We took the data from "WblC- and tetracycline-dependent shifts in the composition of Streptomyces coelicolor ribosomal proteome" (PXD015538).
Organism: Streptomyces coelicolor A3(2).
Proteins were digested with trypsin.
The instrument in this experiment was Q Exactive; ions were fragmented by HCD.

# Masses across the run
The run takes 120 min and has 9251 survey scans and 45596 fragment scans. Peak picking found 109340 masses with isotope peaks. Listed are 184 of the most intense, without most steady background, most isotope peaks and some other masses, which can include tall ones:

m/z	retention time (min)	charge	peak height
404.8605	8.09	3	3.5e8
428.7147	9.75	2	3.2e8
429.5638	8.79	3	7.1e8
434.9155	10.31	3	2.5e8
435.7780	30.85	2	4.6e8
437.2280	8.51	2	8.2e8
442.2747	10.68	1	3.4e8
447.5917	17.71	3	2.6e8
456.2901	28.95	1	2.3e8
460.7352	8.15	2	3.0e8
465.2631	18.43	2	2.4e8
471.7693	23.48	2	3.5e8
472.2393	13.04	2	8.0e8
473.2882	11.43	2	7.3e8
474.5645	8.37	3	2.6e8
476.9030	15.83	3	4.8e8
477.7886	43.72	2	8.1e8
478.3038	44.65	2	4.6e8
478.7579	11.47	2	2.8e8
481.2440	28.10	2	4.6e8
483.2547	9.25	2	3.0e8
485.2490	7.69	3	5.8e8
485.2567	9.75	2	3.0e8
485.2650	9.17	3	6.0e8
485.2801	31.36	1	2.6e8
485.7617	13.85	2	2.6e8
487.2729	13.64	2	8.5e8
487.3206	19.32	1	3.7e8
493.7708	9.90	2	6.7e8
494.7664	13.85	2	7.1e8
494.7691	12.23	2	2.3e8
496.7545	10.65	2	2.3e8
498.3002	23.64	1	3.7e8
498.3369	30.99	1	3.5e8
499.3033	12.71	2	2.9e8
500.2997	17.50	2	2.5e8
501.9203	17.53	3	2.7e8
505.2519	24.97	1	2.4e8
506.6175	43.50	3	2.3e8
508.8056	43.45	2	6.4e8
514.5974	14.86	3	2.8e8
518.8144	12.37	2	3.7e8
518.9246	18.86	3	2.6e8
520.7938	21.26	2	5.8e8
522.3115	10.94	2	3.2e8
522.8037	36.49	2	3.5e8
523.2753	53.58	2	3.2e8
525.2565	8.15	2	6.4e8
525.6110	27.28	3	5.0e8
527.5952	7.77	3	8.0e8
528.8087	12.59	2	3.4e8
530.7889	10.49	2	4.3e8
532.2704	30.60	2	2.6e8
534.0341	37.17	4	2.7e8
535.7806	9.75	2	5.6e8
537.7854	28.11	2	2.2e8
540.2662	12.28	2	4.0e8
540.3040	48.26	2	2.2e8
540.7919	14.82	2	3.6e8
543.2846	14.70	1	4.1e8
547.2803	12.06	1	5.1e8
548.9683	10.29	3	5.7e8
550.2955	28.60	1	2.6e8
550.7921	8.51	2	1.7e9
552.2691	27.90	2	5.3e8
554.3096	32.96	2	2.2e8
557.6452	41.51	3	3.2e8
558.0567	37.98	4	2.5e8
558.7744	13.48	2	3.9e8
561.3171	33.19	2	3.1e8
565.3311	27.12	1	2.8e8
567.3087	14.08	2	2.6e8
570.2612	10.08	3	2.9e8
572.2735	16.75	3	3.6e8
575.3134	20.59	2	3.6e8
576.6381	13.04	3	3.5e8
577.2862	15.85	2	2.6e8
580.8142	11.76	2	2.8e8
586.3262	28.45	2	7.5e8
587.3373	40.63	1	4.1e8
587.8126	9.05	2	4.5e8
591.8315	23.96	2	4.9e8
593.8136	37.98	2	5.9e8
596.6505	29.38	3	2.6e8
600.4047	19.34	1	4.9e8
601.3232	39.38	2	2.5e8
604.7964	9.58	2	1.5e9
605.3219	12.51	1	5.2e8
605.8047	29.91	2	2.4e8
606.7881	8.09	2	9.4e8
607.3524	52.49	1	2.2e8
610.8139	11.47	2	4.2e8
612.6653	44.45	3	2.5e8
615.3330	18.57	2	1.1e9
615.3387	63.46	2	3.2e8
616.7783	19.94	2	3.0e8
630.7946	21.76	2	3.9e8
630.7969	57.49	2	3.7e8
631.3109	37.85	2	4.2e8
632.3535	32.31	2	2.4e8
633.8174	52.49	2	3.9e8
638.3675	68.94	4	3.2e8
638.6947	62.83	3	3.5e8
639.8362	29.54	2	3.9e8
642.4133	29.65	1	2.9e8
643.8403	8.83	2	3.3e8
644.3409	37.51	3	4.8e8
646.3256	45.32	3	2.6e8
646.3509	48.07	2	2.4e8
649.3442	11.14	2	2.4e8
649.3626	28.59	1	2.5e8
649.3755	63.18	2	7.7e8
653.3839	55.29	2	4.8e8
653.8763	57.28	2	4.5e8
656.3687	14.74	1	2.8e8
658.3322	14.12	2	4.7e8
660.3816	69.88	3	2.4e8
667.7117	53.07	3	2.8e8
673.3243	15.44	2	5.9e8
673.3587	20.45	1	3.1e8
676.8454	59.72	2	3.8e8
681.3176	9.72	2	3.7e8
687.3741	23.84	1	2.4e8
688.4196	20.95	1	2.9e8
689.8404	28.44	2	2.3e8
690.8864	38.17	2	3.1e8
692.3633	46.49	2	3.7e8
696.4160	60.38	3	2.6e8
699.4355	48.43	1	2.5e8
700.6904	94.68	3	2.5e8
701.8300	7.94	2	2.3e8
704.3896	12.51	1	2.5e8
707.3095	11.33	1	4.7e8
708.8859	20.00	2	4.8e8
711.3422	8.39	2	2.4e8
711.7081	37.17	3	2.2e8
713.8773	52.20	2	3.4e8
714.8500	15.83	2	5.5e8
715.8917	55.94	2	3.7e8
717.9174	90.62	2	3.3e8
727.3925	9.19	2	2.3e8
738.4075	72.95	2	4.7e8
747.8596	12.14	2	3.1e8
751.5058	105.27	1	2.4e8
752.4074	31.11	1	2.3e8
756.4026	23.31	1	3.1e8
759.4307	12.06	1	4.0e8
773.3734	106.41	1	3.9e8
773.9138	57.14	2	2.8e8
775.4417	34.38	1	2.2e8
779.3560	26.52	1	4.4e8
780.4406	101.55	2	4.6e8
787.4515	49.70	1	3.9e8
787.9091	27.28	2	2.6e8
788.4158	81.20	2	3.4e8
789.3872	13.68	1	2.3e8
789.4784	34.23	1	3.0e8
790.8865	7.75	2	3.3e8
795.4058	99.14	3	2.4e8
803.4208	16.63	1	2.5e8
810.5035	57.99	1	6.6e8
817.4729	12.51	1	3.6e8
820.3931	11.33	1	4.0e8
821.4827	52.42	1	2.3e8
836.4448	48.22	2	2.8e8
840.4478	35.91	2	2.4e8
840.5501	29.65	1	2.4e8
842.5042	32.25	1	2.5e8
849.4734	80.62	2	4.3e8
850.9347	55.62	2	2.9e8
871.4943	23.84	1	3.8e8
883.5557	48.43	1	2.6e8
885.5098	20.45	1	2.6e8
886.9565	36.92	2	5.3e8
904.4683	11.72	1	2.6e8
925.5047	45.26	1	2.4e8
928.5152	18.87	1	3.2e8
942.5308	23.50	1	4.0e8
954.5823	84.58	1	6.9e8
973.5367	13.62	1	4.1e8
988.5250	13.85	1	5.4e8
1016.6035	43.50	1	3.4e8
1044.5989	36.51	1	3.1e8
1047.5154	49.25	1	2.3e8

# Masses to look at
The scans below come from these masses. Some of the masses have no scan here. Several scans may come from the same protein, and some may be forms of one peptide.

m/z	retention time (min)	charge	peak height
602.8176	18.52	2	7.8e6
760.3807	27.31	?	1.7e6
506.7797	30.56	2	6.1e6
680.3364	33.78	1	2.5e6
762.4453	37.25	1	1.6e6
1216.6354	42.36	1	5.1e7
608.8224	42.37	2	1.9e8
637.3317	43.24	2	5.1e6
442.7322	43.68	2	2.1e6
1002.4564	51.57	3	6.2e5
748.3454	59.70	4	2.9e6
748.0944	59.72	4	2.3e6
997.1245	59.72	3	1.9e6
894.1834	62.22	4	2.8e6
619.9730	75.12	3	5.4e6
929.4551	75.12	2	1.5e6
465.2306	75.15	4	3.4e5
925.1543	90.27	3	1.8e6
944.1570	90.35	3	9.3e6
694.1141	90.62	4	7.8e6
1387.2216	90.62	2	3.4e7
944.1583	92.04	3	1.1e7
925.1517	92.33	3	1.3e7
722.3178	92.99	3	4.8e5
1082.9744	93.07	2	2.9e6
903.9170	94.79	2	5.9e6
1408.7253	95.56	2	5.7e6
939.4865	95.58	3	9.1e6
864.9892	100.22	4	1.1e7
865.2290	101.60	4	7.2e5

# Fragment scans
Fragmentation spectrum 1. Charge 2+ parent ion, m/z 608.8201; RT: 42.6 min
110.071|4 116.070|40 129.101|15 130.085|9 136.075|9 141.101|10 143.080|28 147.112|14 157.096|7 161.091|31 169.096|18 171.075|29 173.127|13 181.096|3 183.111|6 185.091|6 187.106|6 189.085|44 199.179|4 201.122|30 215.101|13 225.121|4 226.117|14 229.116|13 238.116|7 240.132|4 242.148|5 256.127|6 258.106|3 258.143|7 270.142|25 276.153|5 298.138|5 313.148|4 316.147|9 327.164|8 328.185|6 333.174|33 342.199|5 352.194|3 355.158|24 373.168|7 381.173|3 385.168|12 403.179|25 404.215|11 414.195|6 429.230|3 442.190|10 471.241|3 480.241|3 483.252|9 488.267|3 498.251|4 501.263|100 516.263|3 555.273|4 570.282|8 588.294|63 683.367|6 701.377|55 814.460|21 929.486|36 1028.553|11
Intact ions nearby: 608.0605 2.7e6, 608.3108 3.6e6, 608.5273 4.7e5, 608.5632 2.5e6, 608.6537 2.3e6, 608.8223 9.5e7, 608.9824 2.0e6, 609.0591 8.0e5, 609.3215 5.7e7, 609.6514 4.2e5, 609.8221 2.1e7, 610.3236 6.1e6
Match: STVDILSPAGEK (0.99)
Identified fragments:
* 147.112 = y1
* 276.153 = y2
* 333.174 = y3
* 501.263 = y5
* 588.294 = y6
* 701.377 = y7
* 814.460 = y8
* 929.486 = y9
* 1028.553 = y10
* 189.085 = b2
* 403.179 = b4
* 516.263 = b5
* 129.101 = y1-H2O
* 130.085 = y1-NH3
* 258.143 = y2-H2O
* 316.147 = y3-NH3
* 483.252 = y5-H2O
* 570.282 = y6-H2O
* 683.367 = y7-H2O
* 171.075 = b2-H2O
* 270.142 = b3-H2O
* 385.168 = b4-H2O
* 498.251 = b5-H2O
* 161.091 = a2
* 488.267 = a5
* 141.101 = int(PA-CO)
* 157.096 = int(SP-CO)
* 169.096 = int(PA)
* 173.127 = int(TV-CO)
* 183.111 = int(TV-H2O)
* 185.091 = int(SP)
* 187.106 = int(VD-CO)
* 201.122 = int(TV)
* 215.101 = int(VD)
* 226.117 = int(PAG)
* 229.116 = int(DI)
* 238.116 = int(SPA-H2O)
* 256.127 = int(SPA)
* 258.106 = int(AGE)
* 313.148 = int(SPAG)
* 328.185 = int(VDI)
* 342.199 = int(DIL)
* 355.158 = int(PAGE)
* 429.230 = int(TVDI)

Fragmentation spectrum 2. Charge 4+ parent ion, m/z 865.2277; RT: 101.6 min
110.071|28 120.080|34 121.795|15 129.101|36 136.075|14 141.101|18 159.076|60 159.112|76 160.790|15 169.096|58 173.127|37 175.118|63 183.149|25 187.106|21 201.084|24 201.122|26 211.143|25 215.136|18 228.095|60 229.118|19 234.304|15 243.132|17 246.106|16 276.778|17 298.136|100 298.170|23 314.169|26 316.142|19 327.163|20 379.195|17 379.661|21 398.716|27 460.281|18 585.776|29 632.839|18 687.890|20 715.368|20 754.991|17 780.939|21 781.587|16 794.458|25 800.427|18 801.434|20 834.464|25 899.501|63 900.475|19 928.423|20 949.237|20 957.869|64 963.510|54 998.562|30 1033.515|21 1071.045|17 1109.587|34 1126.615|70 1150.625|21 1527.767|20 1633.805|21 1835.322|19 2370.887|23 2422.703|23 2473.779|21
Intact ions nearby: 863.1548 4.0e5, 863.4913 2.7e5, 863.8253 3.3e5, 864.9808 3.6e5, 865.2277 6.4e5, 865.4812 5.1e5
Match: TGSVELPAEIFGVEKISIPLIHQ(deam)VVVAQNAAAR (0.65) / TGSVELPAEIFGVEKISIPLIHQVVVAQNAAAR selected as M+1 (0.05)
A deamidated peptide is hard to tell from a heavier isotope of the unmodified one.
Identified fragments under the best match:
* 175.118 = y1
* 800.427 = y8
* 899.501 = y9
* 998.562 = y10
* 632.839 = y12++
* 794.458 = y15++
* 957.869 = y27+++
* 159.076 = b2
* 246.106 = b3
* 228.095 = b3-H2O
* 327.163 = b4-H2O
* 298.136 = int(PAE)
* 314.169 = int(AEI)
* 110.071 = immonium H
* 120.080 = immonium F

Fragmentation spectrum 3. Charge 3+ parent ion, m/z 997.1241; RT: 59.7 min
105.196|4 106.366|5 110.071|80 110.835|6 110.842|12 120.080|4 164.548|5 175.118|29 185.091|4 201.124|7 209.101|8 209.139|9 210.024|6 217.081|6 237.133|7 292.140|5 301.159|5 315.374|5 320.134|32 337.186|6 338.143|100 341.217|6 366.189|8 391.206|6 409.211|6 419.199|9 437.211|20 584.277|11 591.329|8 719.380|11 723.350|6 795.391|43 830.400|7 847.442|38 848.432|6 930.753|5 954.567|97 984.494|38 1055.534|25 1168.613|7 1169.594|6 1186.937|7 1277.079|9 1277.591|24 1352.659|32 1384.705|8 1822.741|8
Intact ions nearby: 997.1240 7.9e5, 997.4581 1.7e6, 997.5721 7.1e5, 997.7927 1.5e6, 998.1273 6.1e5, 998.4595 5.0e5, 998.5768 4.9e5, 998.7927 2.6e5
Match: EAHVFC(cam)LNDTTSTESELAHQQALMTR (0.90)
Identified fragments:
* 175.118 = y1
* 591.329 = y5
* 719.380 = y6
* 847.442 = y7
* 984.494 = y8
* 1055.534 = y9
* 1168.613 = y10
* 1384.705 = y12
* 1277.079 = y22++
* 338.143 = b3
* 437.211 = b4
* 584.277 = b5
* 830.400 = y7-NH3
* 320.134 = b3-H2O
* 419.199 = b4-H2O
* 209.101 = int(AH)
* 209.139 = int(HV-CO)
* 217.081 = int(DT)
* 237.133 = int(HV)
* 110.071 = immonium H
* 120.080 = immonium F
* 1277.591 = y22++ M+1

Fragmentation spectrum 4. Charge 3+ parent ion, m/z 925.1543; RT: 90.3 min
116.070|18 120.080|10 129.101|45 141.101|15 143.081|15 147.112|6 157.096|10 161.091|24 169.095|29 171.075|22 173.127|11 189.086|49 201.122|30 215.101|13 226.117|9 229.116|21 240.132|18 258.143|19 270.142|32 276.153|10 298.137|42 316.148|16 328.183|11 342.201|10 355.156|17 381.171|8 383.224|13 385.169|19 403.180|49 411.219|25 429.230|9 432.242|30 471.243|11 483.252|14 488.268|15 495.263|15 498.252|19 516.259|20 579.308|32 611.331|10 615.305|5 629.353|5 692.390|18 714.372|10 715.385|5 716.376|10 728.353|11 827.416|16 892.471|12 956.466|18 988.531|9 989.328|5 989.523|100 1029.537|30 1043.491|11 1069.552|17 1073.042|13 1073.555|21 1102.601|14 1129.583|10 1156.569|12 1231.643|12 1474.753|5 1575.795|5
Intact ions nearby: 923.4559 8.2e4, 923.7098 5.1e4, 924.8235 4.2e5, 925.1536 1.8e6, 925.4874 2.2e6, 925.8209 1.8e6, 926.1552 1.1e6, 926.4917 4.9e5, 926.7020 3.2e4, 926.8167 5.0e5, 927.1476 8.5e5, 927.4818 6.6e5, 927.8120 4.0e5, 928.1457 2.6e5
Compared with scan 1, the neutral mass is about 1556.82 Da heavier. The peaks in common include scan 1's b2, b4, b5, y1 and y2.
Match: STVDILSPAGEKTGSVELPAEIFGVEK (0.99)
Identified fragments:
* 147.112 = y1
* 276.153 = y2
* 432.242 = y4
* 579.308 = y5
* 692.390 = y6
* 411.219 = y7++
* 892.471 = y8
* 989.523 = y9
* 495.263 = y9++
* 1102.601 = y10
* 1231.643 = y11
* 1474.753 = y14
* 1575.795 = y15
* 1029.537 = y20++
* 1073.042 = y21++
* 1129.583 = y22++
* 189.086 = b2
* 403.180 = b4
* 516.259 = b5
* 629.353 = b6
* 716.376 = b7
* 129.101 = y1-H2O
* 258.143 = y2-H2O
* 171.075 = b2-H2O
* 270.142 = b3-H2O
* 385.169 = b4-H2O
* 498.252 = b5-H2O
* 611.331 = b6-H2O
* 827.416 = b17-H2O++
* 161.091 = a2
* 488.268 = a5
* 141.101 = int(PA-CO)
* 157.096 = int(GV)
* 169.095 = int(PA)
* 173.127 = int(TV-CO)
* 201.122 = int(TV)
* 215.101 = int(VD)
* 226.117 = int(PAG)
* 229.116 = int(DI)
* 298.137 = int(PAE)
* 316.148 = int(TVD)
* 328.183 = int(VDI)
* 342.201 = int(DIL)
* 355.156 = int(PAGE)
* 429.230 = int(TVDI)
* 483.252 = int(PAGEK)
* 615.305 = int(PAEIFG)
* 120.080 = immonium F

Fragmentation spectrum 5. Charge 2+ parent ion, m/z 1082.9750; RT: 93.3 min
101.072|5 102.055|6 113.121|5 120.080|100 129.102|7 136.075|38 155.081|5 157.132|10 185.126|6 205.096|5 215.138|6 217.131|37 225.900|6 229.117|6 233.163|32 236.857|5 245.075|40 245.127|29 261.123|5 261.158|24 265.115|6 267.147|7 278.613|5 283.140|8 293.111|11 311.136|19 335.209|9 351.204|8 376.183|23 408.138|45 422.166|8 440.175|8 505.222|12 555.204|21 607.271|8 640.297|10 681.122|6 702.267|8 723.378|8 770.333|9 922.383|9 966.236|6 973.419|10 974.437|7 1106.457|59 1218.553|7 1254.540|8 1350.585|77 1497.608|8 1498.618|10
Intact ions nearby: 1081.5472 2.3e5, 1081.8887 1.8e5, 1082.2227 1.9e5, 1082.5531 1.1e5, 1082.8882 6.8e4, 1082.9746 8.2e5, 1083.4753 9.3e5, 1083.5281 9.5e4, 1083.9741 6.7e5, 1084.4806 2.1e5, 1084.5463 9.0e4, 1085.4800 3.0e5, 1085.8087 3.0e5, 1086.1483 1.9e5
Match: FLDEYFPFPSPYERGADD (0.90)
Identified fragments:
* 922.383 = y8
* 1106.457 = y10
* 1350.585 = y12
* 261.158 = b2
* 376.183 = b3
* 505.222 = b4
* 233.163 = a2
* 217.131 = int(FP-CO)
* 229.117 = int(LD)
* 245.075 = int(DE)
* 245.127 = int(FP)
* 261.123 = int(PY)
* 265.115 = int(EY-CO)
* 283.140 = int(YF-CO)
* 293.111 = int(EY)
* 311.136 = int(YF)
* 408.138 = int(DEY)
* 422.166 = int(EYF-H2O)
* 440.175 = int(EYF)
* 555.204 = int(DEYF)
* 102.055 = immonium E
* 120.080 = immonium F
* 136.075 = immonium Y

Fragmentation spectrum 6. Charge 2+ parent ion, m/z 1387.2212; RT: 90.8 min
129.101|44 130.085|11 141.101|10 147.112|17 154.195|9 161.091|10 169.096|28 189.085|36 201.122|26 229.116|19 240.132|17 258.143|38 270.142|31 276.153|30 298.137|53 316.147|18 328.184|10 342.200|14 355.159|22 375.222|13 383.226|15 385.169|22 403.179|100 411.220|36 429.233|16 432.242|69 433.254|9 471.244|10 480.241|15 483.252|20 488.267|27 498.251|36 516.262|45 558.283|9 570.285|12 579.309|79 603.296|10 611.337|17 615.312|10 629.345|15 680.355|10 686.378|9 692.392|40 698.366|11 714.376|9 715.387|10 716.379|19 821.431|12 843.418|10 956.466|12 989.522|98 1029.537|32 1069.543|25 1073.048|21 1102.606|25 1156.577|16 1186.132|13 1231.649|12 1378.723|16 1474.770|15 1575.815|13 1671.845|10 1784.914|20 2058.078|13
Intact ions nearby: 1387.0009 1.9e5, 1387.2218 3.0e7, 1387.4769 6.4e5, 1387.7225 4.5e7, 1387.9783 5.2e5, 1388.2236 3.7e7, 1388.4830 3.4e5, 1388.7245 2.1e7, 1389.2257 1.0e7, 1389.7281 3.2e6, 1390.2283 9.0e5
The same neutral mass as scan 4, at another charge. The peaks in common include that scan's y6, y9, y10, y11, y14, y15, y20++ and y21++.
Match: STVDILSPAGEKTGSVELPAEIFGVEK (0.99)
Identified fragments:
* 147.112 = y1
* 276.153 = y2
* 375.222 = y3
* 432.242 = y4
* 579.309 = y5
* 692.392 = y6
* 821.431 = y7
* 989.522 = y9
* 1102.606 = y10
* 1231.649 = y11
* 1474.770 = y14
* 1575.815 = y15
* 1029.537 = y20++
* 1073.048 = y21++
* 1186.132 = y23++
* 189.085 = b2
* 403.179 = b4
* 516.262 = b5
* 629.345 = b6
* 716.379 = b7
* 1671.845 = b17
* 1784.914 = b18
* 129.101 = y1-H2O
* 130.085 = y1-NH3
* 258.143 = y2-H2O
* 270.142 = b3-H2O
* 385.169 = b4-H2O
* 498.251 = b5-H2O
* 611.337 = b6-H2O
* 698.366 = b7-H2O
* 161.091 = a2
* 488.267 = a5
* 141.101 = int(PA-CO)
* 169.096 = int(PA)
* 201.122 = int(TV)
* 229.116 = int(DI)
* 298.137 = int(PAE)
* 316.147 = int(TVD)
* 328.184 = int(VDI)
* 342.200 = int(DIL)
* 355.159 = int(PAGE)
* 411.220 = int(ELPA)
* 429.233 = int(TVDI)
* 483.252 = int(PAGEK)
* 615.312 = int(PAEIFG)

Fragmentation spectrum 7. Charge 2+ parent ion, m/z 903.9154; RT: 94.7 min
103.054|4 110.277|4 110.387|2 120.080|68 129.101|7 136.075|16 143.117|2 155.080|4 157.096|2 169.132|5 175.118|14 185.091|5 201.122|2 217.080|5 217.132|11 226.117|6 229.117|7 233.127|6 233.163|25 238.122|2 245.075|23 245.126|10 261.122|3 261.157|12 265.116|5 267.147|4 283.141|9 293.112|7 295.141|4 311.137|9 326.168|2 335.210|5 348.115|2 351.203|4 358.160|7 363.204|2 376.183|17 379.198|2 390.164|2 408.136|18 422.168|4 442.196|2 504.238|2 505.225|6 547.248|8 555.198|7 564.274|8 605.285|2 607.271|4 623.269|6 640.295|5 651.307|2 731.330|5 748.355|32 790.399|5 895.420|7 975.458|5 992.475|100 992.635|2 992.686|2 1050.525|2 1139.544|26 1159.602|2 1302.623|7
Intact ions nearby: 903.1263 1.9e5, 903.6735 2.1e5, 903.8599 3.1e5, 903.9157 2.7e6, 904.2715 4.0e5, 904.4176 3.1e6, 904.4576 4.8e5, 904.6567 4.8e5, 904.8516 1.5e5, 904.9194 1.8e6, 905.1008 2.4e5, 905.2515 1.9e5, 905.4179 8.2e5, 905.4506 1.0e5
Relative to scan 5, this peptide measures about 358.12 Da lighter. The peaks in common include that scan's b2, b3 and b4. Shifted by that mass: scan 5's y8 to 564.274 (y4 here), y12 to 992.475 (y8 here).
Match: FLDEYFPFPSPYER (0.99)
Identified fragments:
* 175.118 = y1
* 564.274 = y4
* 651.307 = y5
* 748.355 = y6
* 895.420 = y7
* 992.475 = y8
* 1139.544 = y9
* 261.157 = b2
* 376.183 = b3
* 505.225 = b4
* 547.248 = y4-NH3
* 731.330 = y6-NH3
* 975.458 = y8-NH3
* 233.163 = a2
* 157.096 = int(PS-CO)
* 185.091 = int(PS)
* 201.122 = int(LD-CO)
* 217.080 = int(DE-CO)
* 217.132 = int(FP-CO)
* 229.117 = int(LD)
* 233.127 = int(PY-CO)
* 245.075 = int(DE)
* 245.126 = int(FP)
* 261.122 = int(PY)
* 265.116 = int(EY-CO)
* 283.141 = int(YF-CO)
* 293.112 = int(EY)
* 311.137 = int(YF)
* 358.160 = int(LDE)
* 390.164 = int(PYE)
* 408.136 = int(DEY)
* 120.080 = immonium F
* 136.075 = immonium Y

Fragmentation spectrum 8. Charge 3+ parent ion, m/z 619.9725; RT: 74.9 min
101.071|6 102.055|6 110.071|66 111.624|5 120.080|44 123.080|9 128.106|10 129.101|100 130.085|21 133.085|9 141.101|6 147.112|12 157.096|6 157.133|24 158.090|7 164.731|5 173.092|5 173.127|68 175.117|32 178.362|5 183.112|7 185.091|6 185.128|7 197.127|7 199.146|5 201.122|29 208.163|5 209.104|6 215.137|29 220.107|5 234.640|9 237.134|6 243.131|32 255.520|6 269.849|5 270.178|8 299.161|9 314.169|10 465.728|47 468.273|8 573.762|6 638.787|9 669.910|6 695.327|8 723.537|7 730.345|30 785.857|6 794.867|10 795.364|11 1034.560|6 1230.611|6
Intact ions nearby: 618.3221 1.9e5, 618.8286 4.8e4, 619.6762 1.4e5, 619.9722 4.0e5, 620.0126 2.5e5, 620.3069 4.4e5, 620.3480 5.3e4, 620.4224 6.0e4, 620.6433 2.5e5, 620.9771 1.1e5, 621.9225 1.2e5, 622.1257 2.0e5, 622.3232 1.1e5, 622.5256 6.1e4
Match: GVLEAIETDFADEHRR (0.99)
Identified fragments:
* 175.117 = y1
* 468.273 = y3
* 234.640 = y3++
* 299.161 = y4++
* 465.728 = y7++
* 573.762 = y9++
* 730.345 = y12++
* 794.867 = y13++
* 157.096 = b2
* 270.178 = b3
* 158.090 = y1-NH3
* 785.857 = y13-H2O++
* 129.101 = a2
* 157.133 = int(AI-CO)
* 185.128 = int(AI)
* 215.137 = int(LE-CO)
* 243.131 = int(LE)
* 314.169 = int(LEA)
* 102.055 = immonium E
* 110.071 = immonium H
* 120.080 = immonium F
* 795.364 = y13++ M+1

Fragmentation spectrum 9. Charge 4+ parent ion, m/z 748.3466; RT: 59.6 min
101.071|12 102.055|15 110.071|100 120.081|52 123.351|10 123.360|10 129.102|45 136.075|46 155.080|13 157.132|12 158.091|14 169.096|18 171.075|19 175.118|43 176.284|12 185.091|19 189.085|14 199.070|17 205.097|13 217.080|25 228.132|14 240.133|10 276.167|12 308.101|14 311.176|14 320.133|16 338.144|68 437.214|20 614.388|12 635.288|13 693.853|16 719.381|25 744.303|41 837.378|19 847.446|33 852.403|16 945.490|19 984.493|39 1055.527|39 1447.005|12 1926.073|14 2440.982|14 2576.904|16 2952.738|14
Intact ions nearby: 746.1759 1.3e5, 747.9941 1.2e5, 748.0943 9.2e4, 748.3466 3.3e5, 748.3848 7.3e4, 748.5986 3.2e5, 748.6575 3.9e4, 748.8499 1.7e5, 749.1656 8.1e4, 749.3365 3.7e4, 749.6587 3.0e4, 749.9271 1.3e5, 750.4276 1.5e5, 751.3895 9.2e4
Match: EAHVFC(cam)LNDTTSTESELAHQQALMTR selected as M+1 (0.90)
Identified fragments:
* 175.118 = y1
* 276.167 = y2
* 719.381 = y6
* 847.446 = y7
* 984.493 = y8
* 1055.527 = y9
* 338.144 = b3
* 437.214 = b4
* 744.303 = b6
* 158.091 = y1-NH3
* 320.133 = b3-H2O
* 102.055 = a1
* 171.075 = int(TS-H2O)
* 189.085 = int(TS)
* 199.070 = int(DT-H2O)
* 217.080 = int(DT)
* 228.132 = int(LN)
* 101.071 = immonium Q
* 110.071 = immonium H
* 120.081 = immonium F

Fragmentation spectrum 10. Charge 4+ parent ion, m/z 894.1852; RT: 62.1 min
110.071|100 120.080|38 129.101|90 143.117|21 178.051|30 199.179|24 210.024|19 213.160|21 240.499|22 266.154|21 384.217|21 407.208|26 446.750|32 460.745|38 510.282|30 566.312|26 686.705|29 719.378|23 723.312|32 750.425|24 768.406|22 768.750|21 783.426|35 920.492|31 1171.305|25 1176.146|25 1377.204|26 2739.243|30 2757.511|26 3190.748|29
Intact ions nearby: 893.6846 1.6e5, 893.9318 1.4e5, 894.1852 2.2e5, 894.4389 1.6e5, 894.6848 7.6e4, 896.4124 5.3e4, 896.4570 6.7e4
Match: LLAEREAHVFC(cam)LNDTTSTESELAHQQALMTR selected as M+2 (0.60)
Identified fragments:
* 407.208 = y3
* 719.378 = y6
* 783.426 = b7
* 920.492 = b8
* 460.745 = b8++
* 510.282 = b9++
* 199.179 = a2
* 110.071 = immonium H
* 120.080 = immonium F

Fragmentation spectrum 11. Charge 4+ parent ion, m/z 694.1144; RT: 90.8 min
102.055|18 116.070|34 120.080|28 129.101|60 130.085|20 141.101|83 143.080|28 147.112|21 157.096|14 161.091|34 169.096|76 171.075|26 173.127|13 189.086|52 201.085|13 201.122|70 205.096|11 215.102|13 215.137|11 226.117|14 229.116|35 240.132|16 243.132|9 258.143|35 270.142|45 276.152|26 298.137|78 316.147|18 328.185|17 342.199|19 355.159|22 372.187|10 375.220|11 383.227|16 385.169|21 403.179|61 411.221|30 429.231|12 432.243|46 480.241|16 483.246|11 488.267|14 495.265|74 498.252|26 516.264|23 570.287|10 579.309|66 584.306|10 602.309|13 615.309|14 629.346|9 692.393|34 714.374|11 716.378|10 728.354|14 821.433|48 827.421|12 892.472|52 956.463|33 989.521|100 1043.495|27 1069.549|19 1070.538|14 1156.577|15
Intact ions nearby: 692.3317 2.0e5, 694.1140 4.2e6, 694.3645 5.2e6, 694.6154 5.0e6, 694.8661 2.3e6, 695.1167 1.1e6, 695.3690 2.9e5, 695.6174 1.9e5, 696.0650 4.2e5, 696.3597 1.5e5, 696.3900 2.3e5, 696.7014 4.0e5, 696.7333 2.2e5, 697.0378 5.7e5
Same neutral mass as scan 6, at another charge and at about the same time. Shared peaks include that scan's y1, y2, y3, y4, y5, y6, y7 and y9.
Match: STVDILSPAGEKTGSVELPAEIFGVEK (0.99)
Identified fragments:
* 147.112 = y1
* 276.152 = y2
* 375.220 = y3
* 432.243 = y4
* 579.309 = y5
* 692.393 = y6
* 821.433 = y7
* 411.221 = y7++
* 892.472 = y8
* 989.521 = y9
* 495.265 = y9++
* 189.086 = b2
* 403.179 = b4
* 516.264 = b5
* 629.346 = b6
* 716.378 = b7
* 1070.538 = b11
* 129.101 = y1-H2O
* 130.085 = y1-NH3
* 258.143 = y2-H2O
* 171.075 = b2-H2O
* 270.142 = b3-H2O
* 385.169 = b4-H2O
* 498.252 = b5-H2O
* 827.421 = b17-H2O++
* 161.091 = a2
* 488.267 = a5
* 141.101 = int(PA-CO)
* 157.096 = int(GV)
* 169.096 = int(PA)
* 173.127 = int(TV-CO)
* 201.085 = int(AE)
* 201.122 = int(TV)
* 205.096 = int(FG)
* 215.102 = int(VD)
* 215.137 = int(EL-CO)
* 226.117 = int(PAG)
* 229.116 = int(DI)
* 243.132 = int(EL)
* 298.137 = int(PAE)
* 316.147 = int(TVD)
* 328.185 = int(VDI)
* 342.199 = int(DIL)
* 355.159 = int(PAGE)
* 429.231 = int(TVDI)
* 615.309 = int(PAEIFG)
* 102.055 = immonium E
* 120.080 = immonium F

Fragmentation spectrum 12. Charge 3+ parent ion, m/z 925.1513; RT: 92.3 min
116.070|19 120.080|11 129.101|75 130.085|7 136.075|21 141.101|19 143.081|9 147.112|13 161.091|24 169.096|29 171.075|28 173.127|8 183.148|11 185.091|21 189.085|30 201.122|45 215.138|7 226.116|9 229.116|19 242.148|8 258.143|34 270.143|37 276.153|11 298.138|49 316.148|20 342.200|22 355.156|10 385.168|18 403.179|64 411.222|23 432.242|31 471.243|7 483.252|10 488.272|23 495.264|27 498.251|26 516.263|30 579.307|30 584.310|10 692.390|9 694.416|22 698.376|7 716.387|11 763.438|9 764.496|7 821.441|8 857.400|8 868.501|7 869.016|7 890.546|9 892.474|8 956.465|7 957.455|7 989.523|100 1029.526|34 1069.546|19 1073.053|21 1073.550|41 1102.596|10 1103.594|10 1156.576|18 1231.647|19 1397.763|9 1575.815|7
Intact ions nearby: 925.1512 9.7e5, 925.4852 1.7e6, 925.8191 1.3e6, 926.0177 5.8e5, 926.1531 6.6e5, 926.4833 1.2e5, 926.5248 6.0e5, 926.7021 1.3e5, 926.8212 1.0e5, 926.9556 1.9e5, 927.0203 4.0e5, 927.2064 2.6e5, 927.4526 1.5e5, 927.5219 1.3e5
The same neutral mass as scan 11, in a different charge state, but 2 min later. The peaks in common include that scan's y4, y5, y6, y7, y7++, y8, y9 and y9++.
Match: STVDILSPAGEKTGSVELPAEIFGVEK (0.99)
Identified fragments:
* 147.112 = y1
* 276.153 = y2
* 432.242 = y4
* 579.307 = y5
* 692.390 = y6
* 821.441 = y7
* 411.222 = y7++
* 892.474 = y8
* 989.523 = y9
* 495.264 = y9++
* 1102.596 = y10
* 1231.647 = y11
* 1575.815 = y15
* 1029.526 = y20++
* 1073.053 = y21++
* 189.085 = b2
* 403.179 = b4
* 516.263 = b5
* 716.387 = b7
* 129.101 = y1-H2O
* 130.085 = y1-NH3
* 258.143 = y2-H2O
* 171.075 = b2-H2O
* 270.143 = b3-H2O
* 385.168 = b4-H2O
* 498.251 = b5-H2O
* 698.376 = b7-H2O
* 161.091 = a2
* 141.101 = int(PA-CO)
* 169.096 = int(PA)
* 173.127 = int(TV-CO)
* 185.091 = int(SP)
* 201.122 = int(TV)
* 226.116 = int(PAG)
* 229.116 = int(DI)
* 298.138 = int(PAE)
* 316.148 = int(TVD)
* 342.200 = int(DIL)
* 355.156 = int(PAGE)
* 483.252 = int(PAGEK)
* 120.080 = immonium F
* 1073.550 = y21++ M+1
* 1103.594 = y10 M+1

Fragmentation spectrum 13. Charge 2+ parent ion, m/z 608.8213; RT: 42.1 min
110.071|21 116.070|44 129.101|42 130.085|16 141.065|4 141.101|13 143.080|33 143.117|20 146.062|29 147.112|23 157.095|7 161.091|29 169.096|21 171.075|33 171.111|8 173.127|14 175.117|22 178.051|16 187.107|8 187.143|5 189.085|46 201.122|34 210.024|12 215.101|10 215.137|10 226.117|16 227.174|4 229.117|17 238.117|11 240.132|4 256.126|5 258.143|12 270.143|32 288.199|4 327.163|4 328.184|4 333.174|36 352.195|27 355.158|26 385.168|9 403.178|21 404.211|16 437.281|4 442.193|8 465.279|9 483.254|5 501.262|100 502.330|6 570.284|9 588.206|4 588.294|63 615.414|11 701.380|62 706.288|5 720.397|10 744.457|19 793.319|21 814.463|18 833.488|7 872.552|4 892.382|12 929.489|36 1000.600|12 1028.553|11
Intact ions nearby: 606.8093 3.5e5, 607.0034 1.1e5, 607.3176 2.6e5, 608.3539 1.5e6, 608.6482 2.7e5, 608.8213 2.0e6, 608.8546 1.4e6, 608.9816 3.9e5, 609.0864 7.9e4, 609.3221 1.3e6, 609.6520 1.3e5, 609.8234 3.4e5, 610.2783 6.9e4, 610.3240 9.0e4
Same precursor as scan 1. The peaks in common include scan 1's y1, y3, y5, y6, y7, y8, y9 and y10.
Match: STVDILSPAGEK (0.99)
Identified fragments:
* 147.112 = y1
* 333.174 = y3
* 404.211 = y4
* 501.262 = y5
* 588.294 = y6
* 701.380 = y7
* 814.463 = y8
* 929.489 = y9
* 1028.553 = y10
* 189.085 = b2
* 403.178 = b4
* 129.101 = y1-H2O
* 130.085 = y1-NH3
* 258.143 = y2-H2O
* 483.254 = y5-H2O
* 570.284 = y6-H2O
* 171.075 = b2-H2O
* 270.143 = b3-H2O
* 385.168 = b4-H2O
* 161.091 = a2
* 141.101 = int(PA-CO)
* 169.096 = int(PA)
* 173.127 = int(TV-CO)
* 187.107 = int(VD-CO)
* 201.122 = int(TV)
* 215.101 = int(VD)
* 226.117 = int(PAG)
* 227.174 = int(IL)
* 229.117 = int(DI)
* 238.117 = int(SPA-H2O)
* 256.126 = int(SPA)
* 328.184 = int(VDI)
* 355.158 = int(PAGE)

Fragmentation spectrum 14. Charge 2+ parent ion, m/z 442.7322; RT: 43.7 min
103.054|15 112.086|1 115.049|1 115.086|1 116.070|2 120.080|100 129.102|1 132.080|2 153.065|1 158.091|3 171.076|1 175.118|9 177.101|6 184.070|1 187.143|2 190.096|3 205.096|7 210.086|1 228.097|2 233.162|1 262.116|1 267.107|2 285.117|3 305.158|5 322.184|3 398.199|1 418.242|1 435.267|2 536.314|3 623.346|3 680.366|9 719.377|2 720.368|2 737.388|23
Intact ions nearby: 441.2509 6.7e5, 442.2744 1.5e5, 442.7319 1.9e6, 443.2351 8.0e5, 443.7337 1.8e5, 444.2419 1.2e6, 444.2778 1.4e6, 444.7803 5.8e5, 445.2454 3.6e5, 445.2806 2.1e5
Match: FGGSTIFR (0.99)
Identified fragments:
* 175.118 = y1
* 322.184 = y2
* 435.267 = y3
* 536.314 = y4
* 623.346 = y5
* 680.366 = y6
* 737.388 = y7
* 205.096 = b2
* 262.116 = b3
* 158.091 = y1-NH3
* 305.158 = y2-NH3
* 418.242 = y3-NH3
* 719.377 = y7-H2O
* 177.101 = a2
* 115.049 = int(GG)
* 112.086 = immonium R-NH3
* 120.080 = immonium F

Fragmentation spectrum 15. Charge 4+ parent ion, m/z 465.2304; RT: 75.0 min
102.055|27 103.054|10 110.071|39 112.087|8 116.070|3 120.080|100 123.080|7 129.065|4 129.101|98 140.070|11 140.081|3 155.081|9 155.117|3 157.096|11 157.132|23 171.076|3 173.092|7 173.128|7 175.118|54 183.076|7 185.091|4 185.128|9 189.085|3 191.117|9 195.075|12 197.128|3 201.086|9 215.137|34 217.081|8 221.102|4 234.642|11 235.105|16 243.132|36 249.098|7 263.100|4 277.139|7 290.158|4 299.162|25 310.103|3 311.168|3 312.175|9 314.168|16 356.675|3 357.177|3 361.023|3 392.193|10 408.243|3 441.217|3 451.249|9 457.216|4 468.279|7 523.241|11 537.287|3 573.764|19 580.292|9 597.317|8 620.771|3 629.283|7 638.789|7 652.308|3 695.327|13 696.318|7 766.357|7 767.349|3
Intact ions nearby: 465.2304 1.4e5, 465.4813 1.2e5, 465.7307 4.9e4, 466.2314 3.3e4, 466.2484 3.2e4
The same neutral mass as scan 8, in a different charge state and at about the same time. Recurring here: that scan's b2, y1, y3, y3++, y4++ and y9++.
Match: GVLEAIETDFADEHRR (0.99)
Identified fragments:
* 175.118 = y1
* 468.279 = y3
* 234.642 = y3++
* 597.317 = y4
* 299.162 = y4++
* 356.675 = y5++
* 392.193 = y6++
* 523.241 = y8++
* 573.764 = y9++
* 157.096 = b2
* 451.249 = y3-NH3
* 580.292 = y4-NH3
* 290.158 = y4-H2O++
* 766.357 = y6-NH3
* 457.216 = y7-NH3++
* 629.283 = y10-H2O++
* 129.101 = a2
* 157.132 = int(AI-CO)
* 173.092 = int(EA-CO)
* 183.076 = int(EA-H2O)
* 185.128 = int(AI)
* 189.085 = int(TD-CO)
* 201.086 = int(EA)
* 215.137 = int(LE-CO)
* 217.081 = int(TD)
* 235.105 = int(DF-CO)
* 243.132 = int(LE)
* 263.100 = int(DF)
* 314.168 = int(LEA)
* 102.055 = immonium E
* 110.071 = immonium H
* 112.087 = immonium R-NH3
* 120.080 = immonium F

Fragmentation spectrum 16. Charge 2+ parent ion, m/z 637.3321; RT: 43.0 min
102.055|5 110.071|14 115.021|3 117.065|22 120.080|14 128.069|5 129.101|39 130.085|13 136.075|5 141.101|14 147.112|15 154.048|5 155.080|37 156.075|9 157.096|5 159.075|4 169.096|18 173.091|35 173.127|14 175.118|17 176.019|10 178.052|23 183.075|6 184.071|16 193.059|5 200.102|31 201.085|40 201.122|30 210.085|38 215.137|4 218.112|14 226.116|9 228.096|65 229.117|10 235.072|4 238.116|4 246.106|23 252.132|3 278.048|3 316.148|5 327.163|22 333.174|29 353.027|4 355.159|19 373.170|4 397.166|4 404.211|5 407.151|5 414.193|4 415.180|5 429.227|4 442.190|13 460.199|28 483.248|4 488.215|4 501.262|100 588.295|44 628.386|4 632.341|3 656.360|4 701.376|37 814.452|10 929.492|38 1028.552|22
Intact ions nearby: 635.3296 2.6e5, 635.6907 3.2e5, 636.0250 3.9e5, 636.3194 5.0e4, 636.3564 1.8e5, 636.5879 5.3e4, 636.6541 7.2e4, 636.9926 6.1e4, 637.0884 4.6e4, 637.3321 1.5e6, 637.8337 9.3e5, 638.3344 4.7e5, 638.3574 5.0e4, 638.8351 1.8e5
Against scan 13, this peptide measures about 57.02 Da heavier. Shared peaks include that scan's y3, y4, y5, y6, y7, y8, y9 and y10. Shifted by that mass: that scan's b2 to 246.106, b4 to 460.199.
Match: (cam)-STVDILSPAGEK (0.70)
Identified fragments:
* 147.112 = y1
* 333.174 = y3
* 404.211 = y4
* 501.262 = y5
* 588.295 = y6
* 701.376 = y7
* 814.452 = y8
* 929.492 = y9
* 1028.552 = y10
* 246.106 = b2
* 460.199 = b4
* 129.101 = y1-H2O
* 130.085 = y1-NH3
* 316.148 = y3-NH3
* 483.248 = y5-H2O
* 228.096 = b2-H2O
* 327.163 = b3-H2O
* 442.190 = b4-H2O
* 117.065 = a1
* 218.112 = a2
* 141.101 = int(PA-CO)
* 169.096 = int(PA)
* 173.127 = int(TV-CO)
* 201.122 = int(TV)
* 226.116 = int(PAG)
* 229.117 = int(DI)
* 355.159 = int(PAGE)
* 429.227 = int(TVDI)
* 102.055 = immonium E

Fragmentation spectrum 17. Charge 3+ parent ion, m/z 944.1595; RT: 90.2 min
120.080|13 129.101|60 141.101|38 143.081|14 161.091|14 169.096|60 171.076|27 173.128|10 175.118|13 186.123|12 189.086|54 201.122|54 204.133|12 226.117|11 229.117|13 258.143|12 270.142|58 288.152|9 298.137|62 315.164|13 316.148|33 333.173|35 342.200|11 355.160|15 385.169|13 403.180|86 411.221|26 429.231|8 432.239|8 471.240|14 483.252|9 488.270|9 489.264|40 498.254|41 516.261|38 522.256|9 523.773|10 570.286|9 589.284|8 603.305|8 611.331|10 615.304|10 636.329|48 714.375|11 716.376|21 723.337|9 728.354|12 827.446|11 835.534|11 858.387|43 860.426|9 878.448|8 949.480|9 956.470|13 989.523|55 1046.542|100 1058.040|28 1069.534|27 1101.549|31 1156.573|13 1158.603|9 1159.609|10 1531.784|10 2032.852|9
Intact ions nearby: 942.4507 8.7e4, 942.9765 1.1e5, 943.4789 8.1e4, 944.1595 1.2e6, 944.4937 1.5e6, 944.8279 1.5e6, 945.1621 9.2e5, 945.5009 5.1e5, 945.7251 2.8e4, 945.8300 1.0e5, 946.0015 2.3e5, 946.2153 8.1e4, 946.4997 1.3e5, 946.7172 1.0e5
Against scan 4, this peptide measures about 57.02 Da heavier. Shared peaks include scan 4's b2, b4, b5 and b7. Shifted by that mass: scan 4's y2 to 333.173, y4 to 489.264, y5 to 636.329, y8 to 949.480, y9 to 1046.542.
Match: STVDILSPAGEKTGSVELPAEIFGVE(cam)K (0.50) / STVDILSPAGEKTGSVELPAEIFGVEK(cam) (0.20)
The doubt is over which residue is modified.
Identified fragments under the best match:
* 333.173 = y2
* 432.239 = y3
* 489.264 = y4
* 636.329 = y5
* 878.448 = y7
* 949.480 = y8
* 1046.542 = y9
* 523.773 = y9++
* 1531.784 = y14
* 1058.040 = y20++
* 1101.549 = y21++
* 189.086 = b2
* 288.152 = b3
* 403.180 = b4
* 516.261 = b5
* 716.376 = b7
* 129.101 = y1-H2O
* 315.164 = y2-H2O
* 316.148 = y2-NH3
* 171.076 = b2-H2O
* 270.142 = b3-H2O
* 385.169 = b4-H2O
* 498.254 = b5-H2O
* 611.331 = b6-H2O
* 161.091 = a2
* 488.270 = a5
* 141.101 = int(PA-CO)
* 169.096 = int(PA)
* 173.128 = int(TV-CO)
* 201.122 = int(TV)
* 226.117 = int(PAG)
* 229.117 = int(DI)
* 258.143 = int(EK)
* 298.137 = int(PAE)
* 342.200 = int(DIL)
* 355.160 = int(PAGE)
* 411.221 = int(ELPA)
* 429.231 = int(TVDI)
* 483.252 = int(PAGEK)
* 615.304 = int(PAEIFG)
* 120.080 = immonium F

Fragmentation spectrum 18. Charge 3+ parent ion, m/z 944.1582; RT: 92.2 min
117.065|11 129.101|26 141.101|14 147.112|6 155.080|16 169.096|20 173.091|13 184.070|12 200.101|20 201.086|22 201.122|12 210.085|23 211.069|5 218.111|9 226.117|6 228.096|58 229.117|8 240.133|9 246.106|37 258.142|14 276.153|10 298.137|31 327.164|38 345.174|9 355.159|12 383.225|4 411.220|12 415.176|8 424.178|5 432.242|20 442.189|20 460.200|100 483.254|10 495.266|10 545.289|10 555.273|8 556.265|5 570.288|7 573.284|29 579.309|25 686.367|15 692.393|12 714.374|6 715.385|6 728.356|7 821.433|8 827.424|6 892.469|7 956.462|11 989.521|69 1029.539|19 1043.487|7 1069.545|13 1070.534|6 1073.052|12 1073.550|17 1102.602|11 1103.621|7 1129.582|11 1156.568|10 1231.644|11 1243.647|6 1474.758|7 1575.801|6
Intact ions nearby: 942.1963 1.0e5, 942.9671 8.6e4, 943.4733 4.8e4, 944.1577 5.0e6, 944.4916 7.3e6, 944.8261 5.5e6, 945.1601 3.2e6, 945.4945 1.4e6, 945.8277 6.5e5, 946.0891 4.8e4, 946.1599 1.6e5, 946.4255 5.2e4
Relative to scan 4, this peptide measures about 57.01 Da heavier. Recurring here: that scan's y9++, y10, y11, y14, y15, y20++, y21++ and y22++. Shifted by that mass: scan 4's b4 to 460.200, b5 to 573.284, b6 to 686.367.
Match: (cam)-STVDILSPAGEKTGSVELPAEIFGVEK (0.75)
Identified fragments:
* 147.112 = y1
* 276.153 = y2
* 432.242 = y4
* 579.309 = y5
* 692.393 = y6
* 821.433 = y7
* 411.220 = y7++
* 892.469 = y8
* 989.521 = y9
* 495.266 = y9++
* 1102.602 = y10
* 1231.644 = y11
* 1474.758 = y14
* 1575.801 = y15
* 1029.539 = y20++
* 1073.052 = y21++
* 1129.582 = y22++
* 1243.647 = y24++
* 246.106 = b2
* 345.174 = b3
* 460.200 = b4
* 573.284 = b5
* 686.367 = b6
* 129.101 = y1-H2O
* 258.142 = y2-H2O
* 228.096 = b2-H2O
* 327.164 = b3-H2O
* 442.189 = b4-H2O
* 555.273 = b5-H2O
* 117.065 = a1
* 218.111 = a2
* 545.289 = a5
* 141.101 = int(PA-CO)
* 169.096 = int(PA)
* 173.091 = int(AE-CO)
* 201.086 = int(AE)
* 201.122 = int(TV)
* 226.117 = int(PAG)
* 229.117 = int(DI)
* 298.137 = int(PAE)
* 355.159 = int(PAGE)
* 483.254 = int(PAGEK)
* 1073.550 = y21++ M+1

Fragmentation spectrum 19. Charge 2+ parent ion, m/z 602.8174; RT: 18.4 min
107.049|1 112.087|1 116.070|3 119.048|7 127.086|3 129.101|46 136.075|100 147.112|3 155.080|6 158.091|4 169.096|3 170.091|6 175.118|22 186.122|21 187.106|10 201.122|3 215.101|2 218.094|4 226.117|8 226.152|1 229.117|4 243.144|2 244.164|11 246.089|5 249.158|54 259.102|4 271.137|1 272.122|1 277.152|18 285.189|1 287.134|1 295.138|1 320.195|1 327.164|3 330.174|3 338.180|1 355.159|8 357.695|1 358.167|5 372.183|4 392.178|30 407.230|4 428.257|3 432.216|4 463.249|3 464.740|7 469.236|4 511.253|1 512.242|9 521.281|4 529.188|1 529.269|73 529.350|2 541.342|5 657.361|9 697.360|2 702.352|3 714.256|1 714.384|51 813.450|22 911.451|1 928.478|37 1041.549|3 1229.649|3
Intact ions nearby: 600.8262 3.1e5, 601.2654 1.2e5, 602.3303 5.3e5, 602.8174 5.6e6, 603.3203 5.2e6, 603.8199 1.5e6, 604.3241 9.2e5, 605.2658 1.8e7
Match: YLDVGKPGAER (0.99)
Identified fragments:
* 175.118 = y1
* 432.216 = y4
* 529.269 = y5
* 657.361 = y6
* 714.384 = y7
* 357.695 = y7++
* 813.450 = y8
* 407.230 = y8++
* 928.478 = y9
* 464.740 = y9++
* 1041.549 = y10
* 521.281 = y10++
* 277.152 = b2
* 392.178 = b3
* 158.091 = y1-NH3
* 287.134 = y2-NH3
* 358.167 = y3-NH3
* 511.253 = y5-H2O
* 512.242 = y5-NH3
* 697.360 = y7-NH3
* 911.451 = y9-NH3
* 330.174 = b6-NH3++
* 249.158 = a2
* 127.086 = int(PG-CO)
* 155.080 = int(PG)
* 186.122 = int(GK)
* 187.106 = int(DV-CO)
* 201.122 = int(LD-CO)
* 215.101 = int(DV)
* 226.117 = int(PGA)
* 226.152 = int(KP)
* 229.117 = int(LD)
* 272.122 = int(DVG)
* 285.189 = int(VGK)
* 355.159 = int(PGAE)
* 112.087 = immonium R-NH3
* 136.075 = immonium Y

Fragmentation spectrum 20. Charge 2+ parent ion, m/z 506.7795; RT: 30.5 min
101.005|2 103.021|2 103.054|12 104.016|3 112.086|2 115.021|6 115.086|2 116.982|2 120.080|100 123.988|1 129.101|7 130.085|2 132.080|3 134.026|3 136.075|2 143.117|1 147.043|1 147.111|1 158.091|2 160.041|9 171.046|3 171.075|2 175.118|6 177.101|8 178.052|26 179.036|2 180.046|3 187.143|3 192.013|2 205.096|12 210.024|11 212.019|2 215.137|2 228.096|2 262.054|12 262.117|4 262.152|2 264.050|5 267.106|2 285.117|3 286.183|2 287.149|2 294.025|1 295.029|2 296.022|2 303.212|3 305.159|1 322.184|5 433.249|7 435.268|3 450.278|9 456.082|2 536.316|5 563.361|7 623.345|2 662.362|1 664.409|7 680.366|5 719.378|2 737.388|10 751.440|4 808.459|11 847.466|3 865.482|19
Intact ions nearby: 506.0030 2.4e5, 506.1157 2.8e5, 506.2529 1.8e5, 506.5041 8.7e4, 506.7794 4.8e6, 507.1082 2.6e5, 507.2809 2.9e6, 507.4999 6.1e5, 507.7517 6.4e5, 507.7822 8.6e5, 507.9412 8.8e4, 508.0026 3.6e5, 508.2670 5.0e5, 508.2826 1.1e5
Relative to scan 14, the neutral mass is about 128.09 Da heavier. The peaks in common include that scan's b2 and b3. Moved by the same mass: scan 14's y1 to 303.212 (y2 here), y2 to 450.278 (y3 here), y3 to 563.361 (y4 here), y4 to 664.409 (y5 here), y5 to 751.440 (y6 here).
Match: FGGSTIFRK (0.99)
Identified fragments:
* 147.111 = y1
* 303.212 = y2
* 450.278 = y3
* 563.361 = y4
* 664.409 = y5
* 751.440 = y6
* 808.459 = y7
* 865.482 = y8
* 433.249 = y8++
* 205.096 = b2
* 262.117 = b3
* 129.101 = y1-H2O
* 130.085 = y1-NH3
* 286.183 = y2-NH3
* 847.466 = y8-H2O
* 177.101 = a2
* 187.143 = int(TI-CO)
* 215.137 = int(TI)
* 112.086 = immonium R-NH3
* 120.080 = immonium F

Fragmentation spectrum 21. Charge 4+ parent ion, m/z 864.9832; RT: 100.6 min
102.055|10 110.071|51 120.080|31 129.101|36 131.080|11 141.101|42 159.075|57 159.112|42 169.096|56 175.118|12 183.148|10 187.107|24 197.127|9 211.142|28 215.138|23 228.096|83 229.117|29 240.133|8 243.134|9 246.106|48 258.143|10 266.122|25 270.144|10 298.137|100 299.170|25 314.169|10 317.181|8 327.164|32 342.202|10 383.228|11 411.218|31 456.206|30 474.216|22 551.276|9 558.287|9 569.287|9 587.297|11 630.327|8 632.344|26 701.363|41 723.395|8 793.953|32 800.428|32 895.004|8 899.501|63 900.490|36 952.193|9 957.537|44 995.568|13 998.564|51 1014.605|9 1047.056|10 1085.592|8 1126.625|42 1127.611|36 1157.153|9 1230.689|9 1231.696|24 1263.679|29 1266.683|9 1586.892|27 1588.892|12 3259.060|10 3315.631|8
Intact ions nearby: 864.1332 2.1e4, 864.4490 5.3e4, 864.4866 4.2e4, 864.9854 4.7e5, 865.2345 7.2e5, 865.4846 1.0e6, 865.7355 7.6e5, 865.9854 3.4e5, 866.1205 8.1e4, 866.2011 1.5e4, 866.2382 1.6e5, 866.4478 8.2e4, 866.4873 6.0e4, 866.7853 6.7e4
Match: TGSVELPAEIFGVEKISIPLIHQVVVAQNAAAR (0.99)
Identified fragments:
* 175.118 = y1
* 630.327 = y6
* 701.363 = y7
* 800.428 = y8
* 899.501 = y9
* 998.564 = y10
* 1126.625 = y11
* 1263.679 = y12
* 632.344 = y12++
* 1586.892 = y15
* 793.953 = y15++
* 1014.605 = y19++
* 1157.153 = y22++
* 1230.689 = y23++
* 957.537 = y27+++
* 159.075 = b2
* 246.106 = b3
* 474.216 = b5
* 587.297 = b6
* 228.096 = b3-H2O
* 327.164 = b4-H2O
* 456.206 = b5-H2O
* 569.287 = b6-H2O
* 131.080 = a2
* 141.101 = int(PA-CO)
* 159.112 = int(SV-CO)
* 169.096 = int(PA)
* 183.148 = int(LP-CO)
* 187.107 = int(SV)
* 211.142 = int(LP)
* 215.138 = int(EL-CO)
* 229.117 = int(VE)
* 240.133 = int(EK-H2O)
* 243.134 = int(EL)
* 258.143 = int(EK)
* 266.122 = int(HQ)
* 298.137 = int(PAE)
* 299.170 = int(VAQ)
* 314.169 = int(AEI)
* 342.202 = int(VEL)
* 411.218 = int(ELPA)
* 558.287 = int(PAEIF)
* 102.055 = immonium E
* 110.071 = immonium H
* 120.080 = immonium F

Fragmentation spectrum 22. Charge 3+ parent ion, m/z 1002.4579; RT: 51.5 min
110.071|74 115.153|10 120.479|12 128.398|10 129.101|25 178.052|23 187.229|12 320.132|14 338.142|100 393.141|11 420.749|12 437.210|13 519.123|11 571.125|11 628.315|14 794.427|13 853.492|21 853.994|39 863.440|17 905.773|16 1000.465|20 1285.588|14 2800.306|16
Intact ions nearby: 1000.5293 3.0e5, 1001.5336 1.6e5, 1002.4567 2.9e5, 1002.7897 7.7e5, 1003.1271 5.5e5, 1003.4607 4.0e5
Relative to scan 3, this peptide measures about 16.00 Da heavier. The peaks in common include that scan's b3 and b4. Shifted by that mass: scan 3's y7 to 863.440.
Match: EAHVFC(cam)LNDTTSTESELAHQQALM(ox)TR (0.60)
Identified fragments:
* 863.440 = y7
* 338.142 = b3
* 437.210 = b4
* 320.132 = b3-H2O
* 110.071 = immonium H

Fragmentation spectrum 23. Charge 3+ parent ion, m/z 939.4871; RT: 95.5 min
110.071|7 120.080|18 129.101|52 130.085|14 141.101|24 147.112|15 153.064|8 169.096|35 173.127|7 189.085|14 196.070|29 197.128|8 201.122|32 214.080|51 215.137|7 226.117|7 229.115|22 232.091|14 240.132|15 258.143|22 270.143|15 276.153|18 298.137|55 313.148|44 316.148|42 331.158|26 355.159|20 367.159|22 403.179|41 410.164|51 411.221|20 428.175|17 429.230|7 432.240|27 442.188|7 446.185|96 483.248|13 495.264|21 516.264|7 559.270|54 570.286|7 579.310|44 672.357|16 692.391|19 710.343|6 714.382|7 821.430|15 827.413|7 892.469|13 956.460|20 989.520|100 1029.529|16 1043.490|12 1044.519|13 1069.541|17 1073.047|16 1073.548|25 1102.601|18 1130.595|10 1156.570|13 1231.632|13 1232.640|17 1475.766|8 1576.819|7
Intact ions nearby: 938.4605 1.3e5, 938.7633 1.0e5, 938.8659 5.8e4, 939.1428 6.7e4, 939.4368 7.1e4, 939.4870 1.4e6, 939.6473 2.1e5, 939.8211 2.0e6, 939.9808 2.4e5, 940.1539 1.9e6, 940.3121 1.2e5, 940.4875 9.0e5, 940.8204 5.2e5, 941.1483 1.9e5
Relative to scan 4, this peptide measures about 43.00 Da heavier. Shared peaks include that scan's y7++, y8, y9, y9++, y10, y11, y20++ and y21++. Moved by the same mass: scan 4's b2 to 232.091, b4 to 446.185, b5 to 559.270, b6 to 672.357.
Match: (carb)-STVDILSPAGEKTGSVELPAEIFGVEK (0.90)
Identified fragments:
* 147.112 = y1
* 276.153 = y2
* 432.240 = y4
* 579.310 = y5
* 692.391 = y6
* 821.430 = y7
* 411.221 = y7++
* 892.469 = y8
* 989.520 = y9
* 495.264 = y9++
* 1102.601 = y10
* 1231.632 = y11
* 1029.529 = y20++
* 1073.047 = y21++
* 232.091 = b2
* 331.158 = b3
* 446.185 = b4
* 559.270 = b5
* 672.357 = b6
* 129.101 = y1-H2O
* 130.085 = y1-NH3
* 258.143 = y2-H2O
* 214.080 = b2-H2O
* 313.148 = b3-H2O
* 428.175 = b4-H2O
* 141.101 = int(PA-CO)
* 169.096 = int(PA)
* 173.127 = int(TV-CO)
* 201.122 = int(TV)
* 226.117 = int(PAG)
* 229.115 = int(DI)
* 298.137 = int(PAE)
* 316.148 = int(TVD)
* 355.159 = int(PAGE)
* 429.230 = int(TVDI)
* 483.248 = int(PAGEK)
* 120.080 = immonium F
* 1073.548 = y21++ M+1
* 1232.640 = y11 M+1

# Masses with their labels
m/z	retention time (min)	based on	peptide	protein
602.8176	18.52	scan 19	YLDVGKPGAER	SCO2594
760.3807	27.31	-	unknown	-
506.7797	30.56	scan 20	FGGSTIFRK	SCO2594
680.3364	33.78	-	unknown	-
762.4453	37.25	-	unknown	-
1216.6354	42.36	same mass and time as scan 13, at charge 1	STVDILSPAGEK	rplD
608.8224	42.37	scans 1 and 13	STVDILSPAGEK	rplD
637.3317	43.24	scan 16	(cam)-STVDILSPAGEK (uncertain)	rplD, if the peptide is right
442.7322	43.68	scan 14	FGGSTIFR	SCO2594
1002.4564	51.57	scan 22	EAHVFC(cam)LNDTTSTESELAHQQALM(ox)TR (uncertain)	SCO2594, if the peptide is right
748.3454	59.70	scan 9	EAHVFC(cam)LNDTTSTESELAHQQALMTR selected as M+1	SCO2594
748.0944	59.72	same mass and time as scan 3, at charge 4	EAHVFC(cam)LNDTTSTESELAHQQALMTR	SCO2594
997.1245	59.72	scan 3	EAHVFC(cam)LNDTTSTESELAHQQALMTR	SCO2594
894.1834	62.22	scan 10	LLAEREAHVFC(cam)LNDTTSTESELAHQQALMTR selected as M+2 (uncertain)	SCO2594, if the peptide is right
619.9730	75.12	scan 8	GVLEAIETDFADEHRR	SCO2594
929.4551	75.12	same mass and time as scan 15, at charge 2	GVLEAIETDFADEHRR	SCO2594
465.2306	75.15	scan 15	GVLEAIETDFADEHRR	SCO2594
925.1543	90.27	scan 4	STVDILSPAGEKTGSVELPAEIFGVEK	rplD
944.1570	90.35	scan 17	STVDILSPAGEKTGSVELPAEIFGVE(cam)K (uncertain)	rplD, if the peptide is right
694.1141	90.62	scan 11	STVDILSPAGEKTGSVELPAEIFGVEK	rplD
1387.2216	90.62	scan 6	STVDILSPAGEKTGSVELPAEIFGVEK	rplD
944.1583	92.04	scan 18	(cam)-STVDILSPAGEKTGSVELPAEIFGVEK (uncertain)	rplD, if the peptide is right
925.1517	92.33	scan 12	STVDILSPAGEKTGSVELPAEIFGVEK	rplD
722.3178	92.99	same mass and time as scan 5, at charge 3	FLDEYFPFPSPYERGADD	SCO2594
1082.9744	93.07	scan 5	FLDEYFPFPSPYERGADD	SCO2594
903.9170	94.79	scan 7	FLDEYFPFPSPYER	SCO2594
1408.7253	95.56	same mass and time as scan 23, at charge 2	(carb)-STVDILSPAGEKTGSVELPAEIFGVEK	rplD
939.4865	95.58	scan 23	(carb)-STVDILSPAGEKTGSVELPAEIFGVEK	rplD
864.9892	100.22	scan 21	TGSVELPAEIFGVEKISIPLIHQVVVAQNAAAR	rplD
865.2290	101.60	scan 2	TGSVELPAEIFGVEKISIPLIHQ(deam)VVVAQNAAAR (uncertain)	rplD, if the peptide is right

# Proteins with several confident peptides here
- Scans 1, 4, 6, 11, 12, 13, 21 and 23: 3 peptides of Large ribosomal subunit protein uL4 (rplD, Q9L0D9). These scans cover residues 2-46 of its 219 residues. Scans 2, 16, 17 and 18 may belong here too.
- Scans 3, 5, 7, 8, 9, 14, 15, 19 and 20: 7 peptides of Exopolysaccharide phosphotransferase SCO2594 (SCO2594, Q9L1I2). These scans cover residues 466-474, 485-500, 539-549 and 559-602 of its 602 residues. Scans 10 and 22 may belong here too.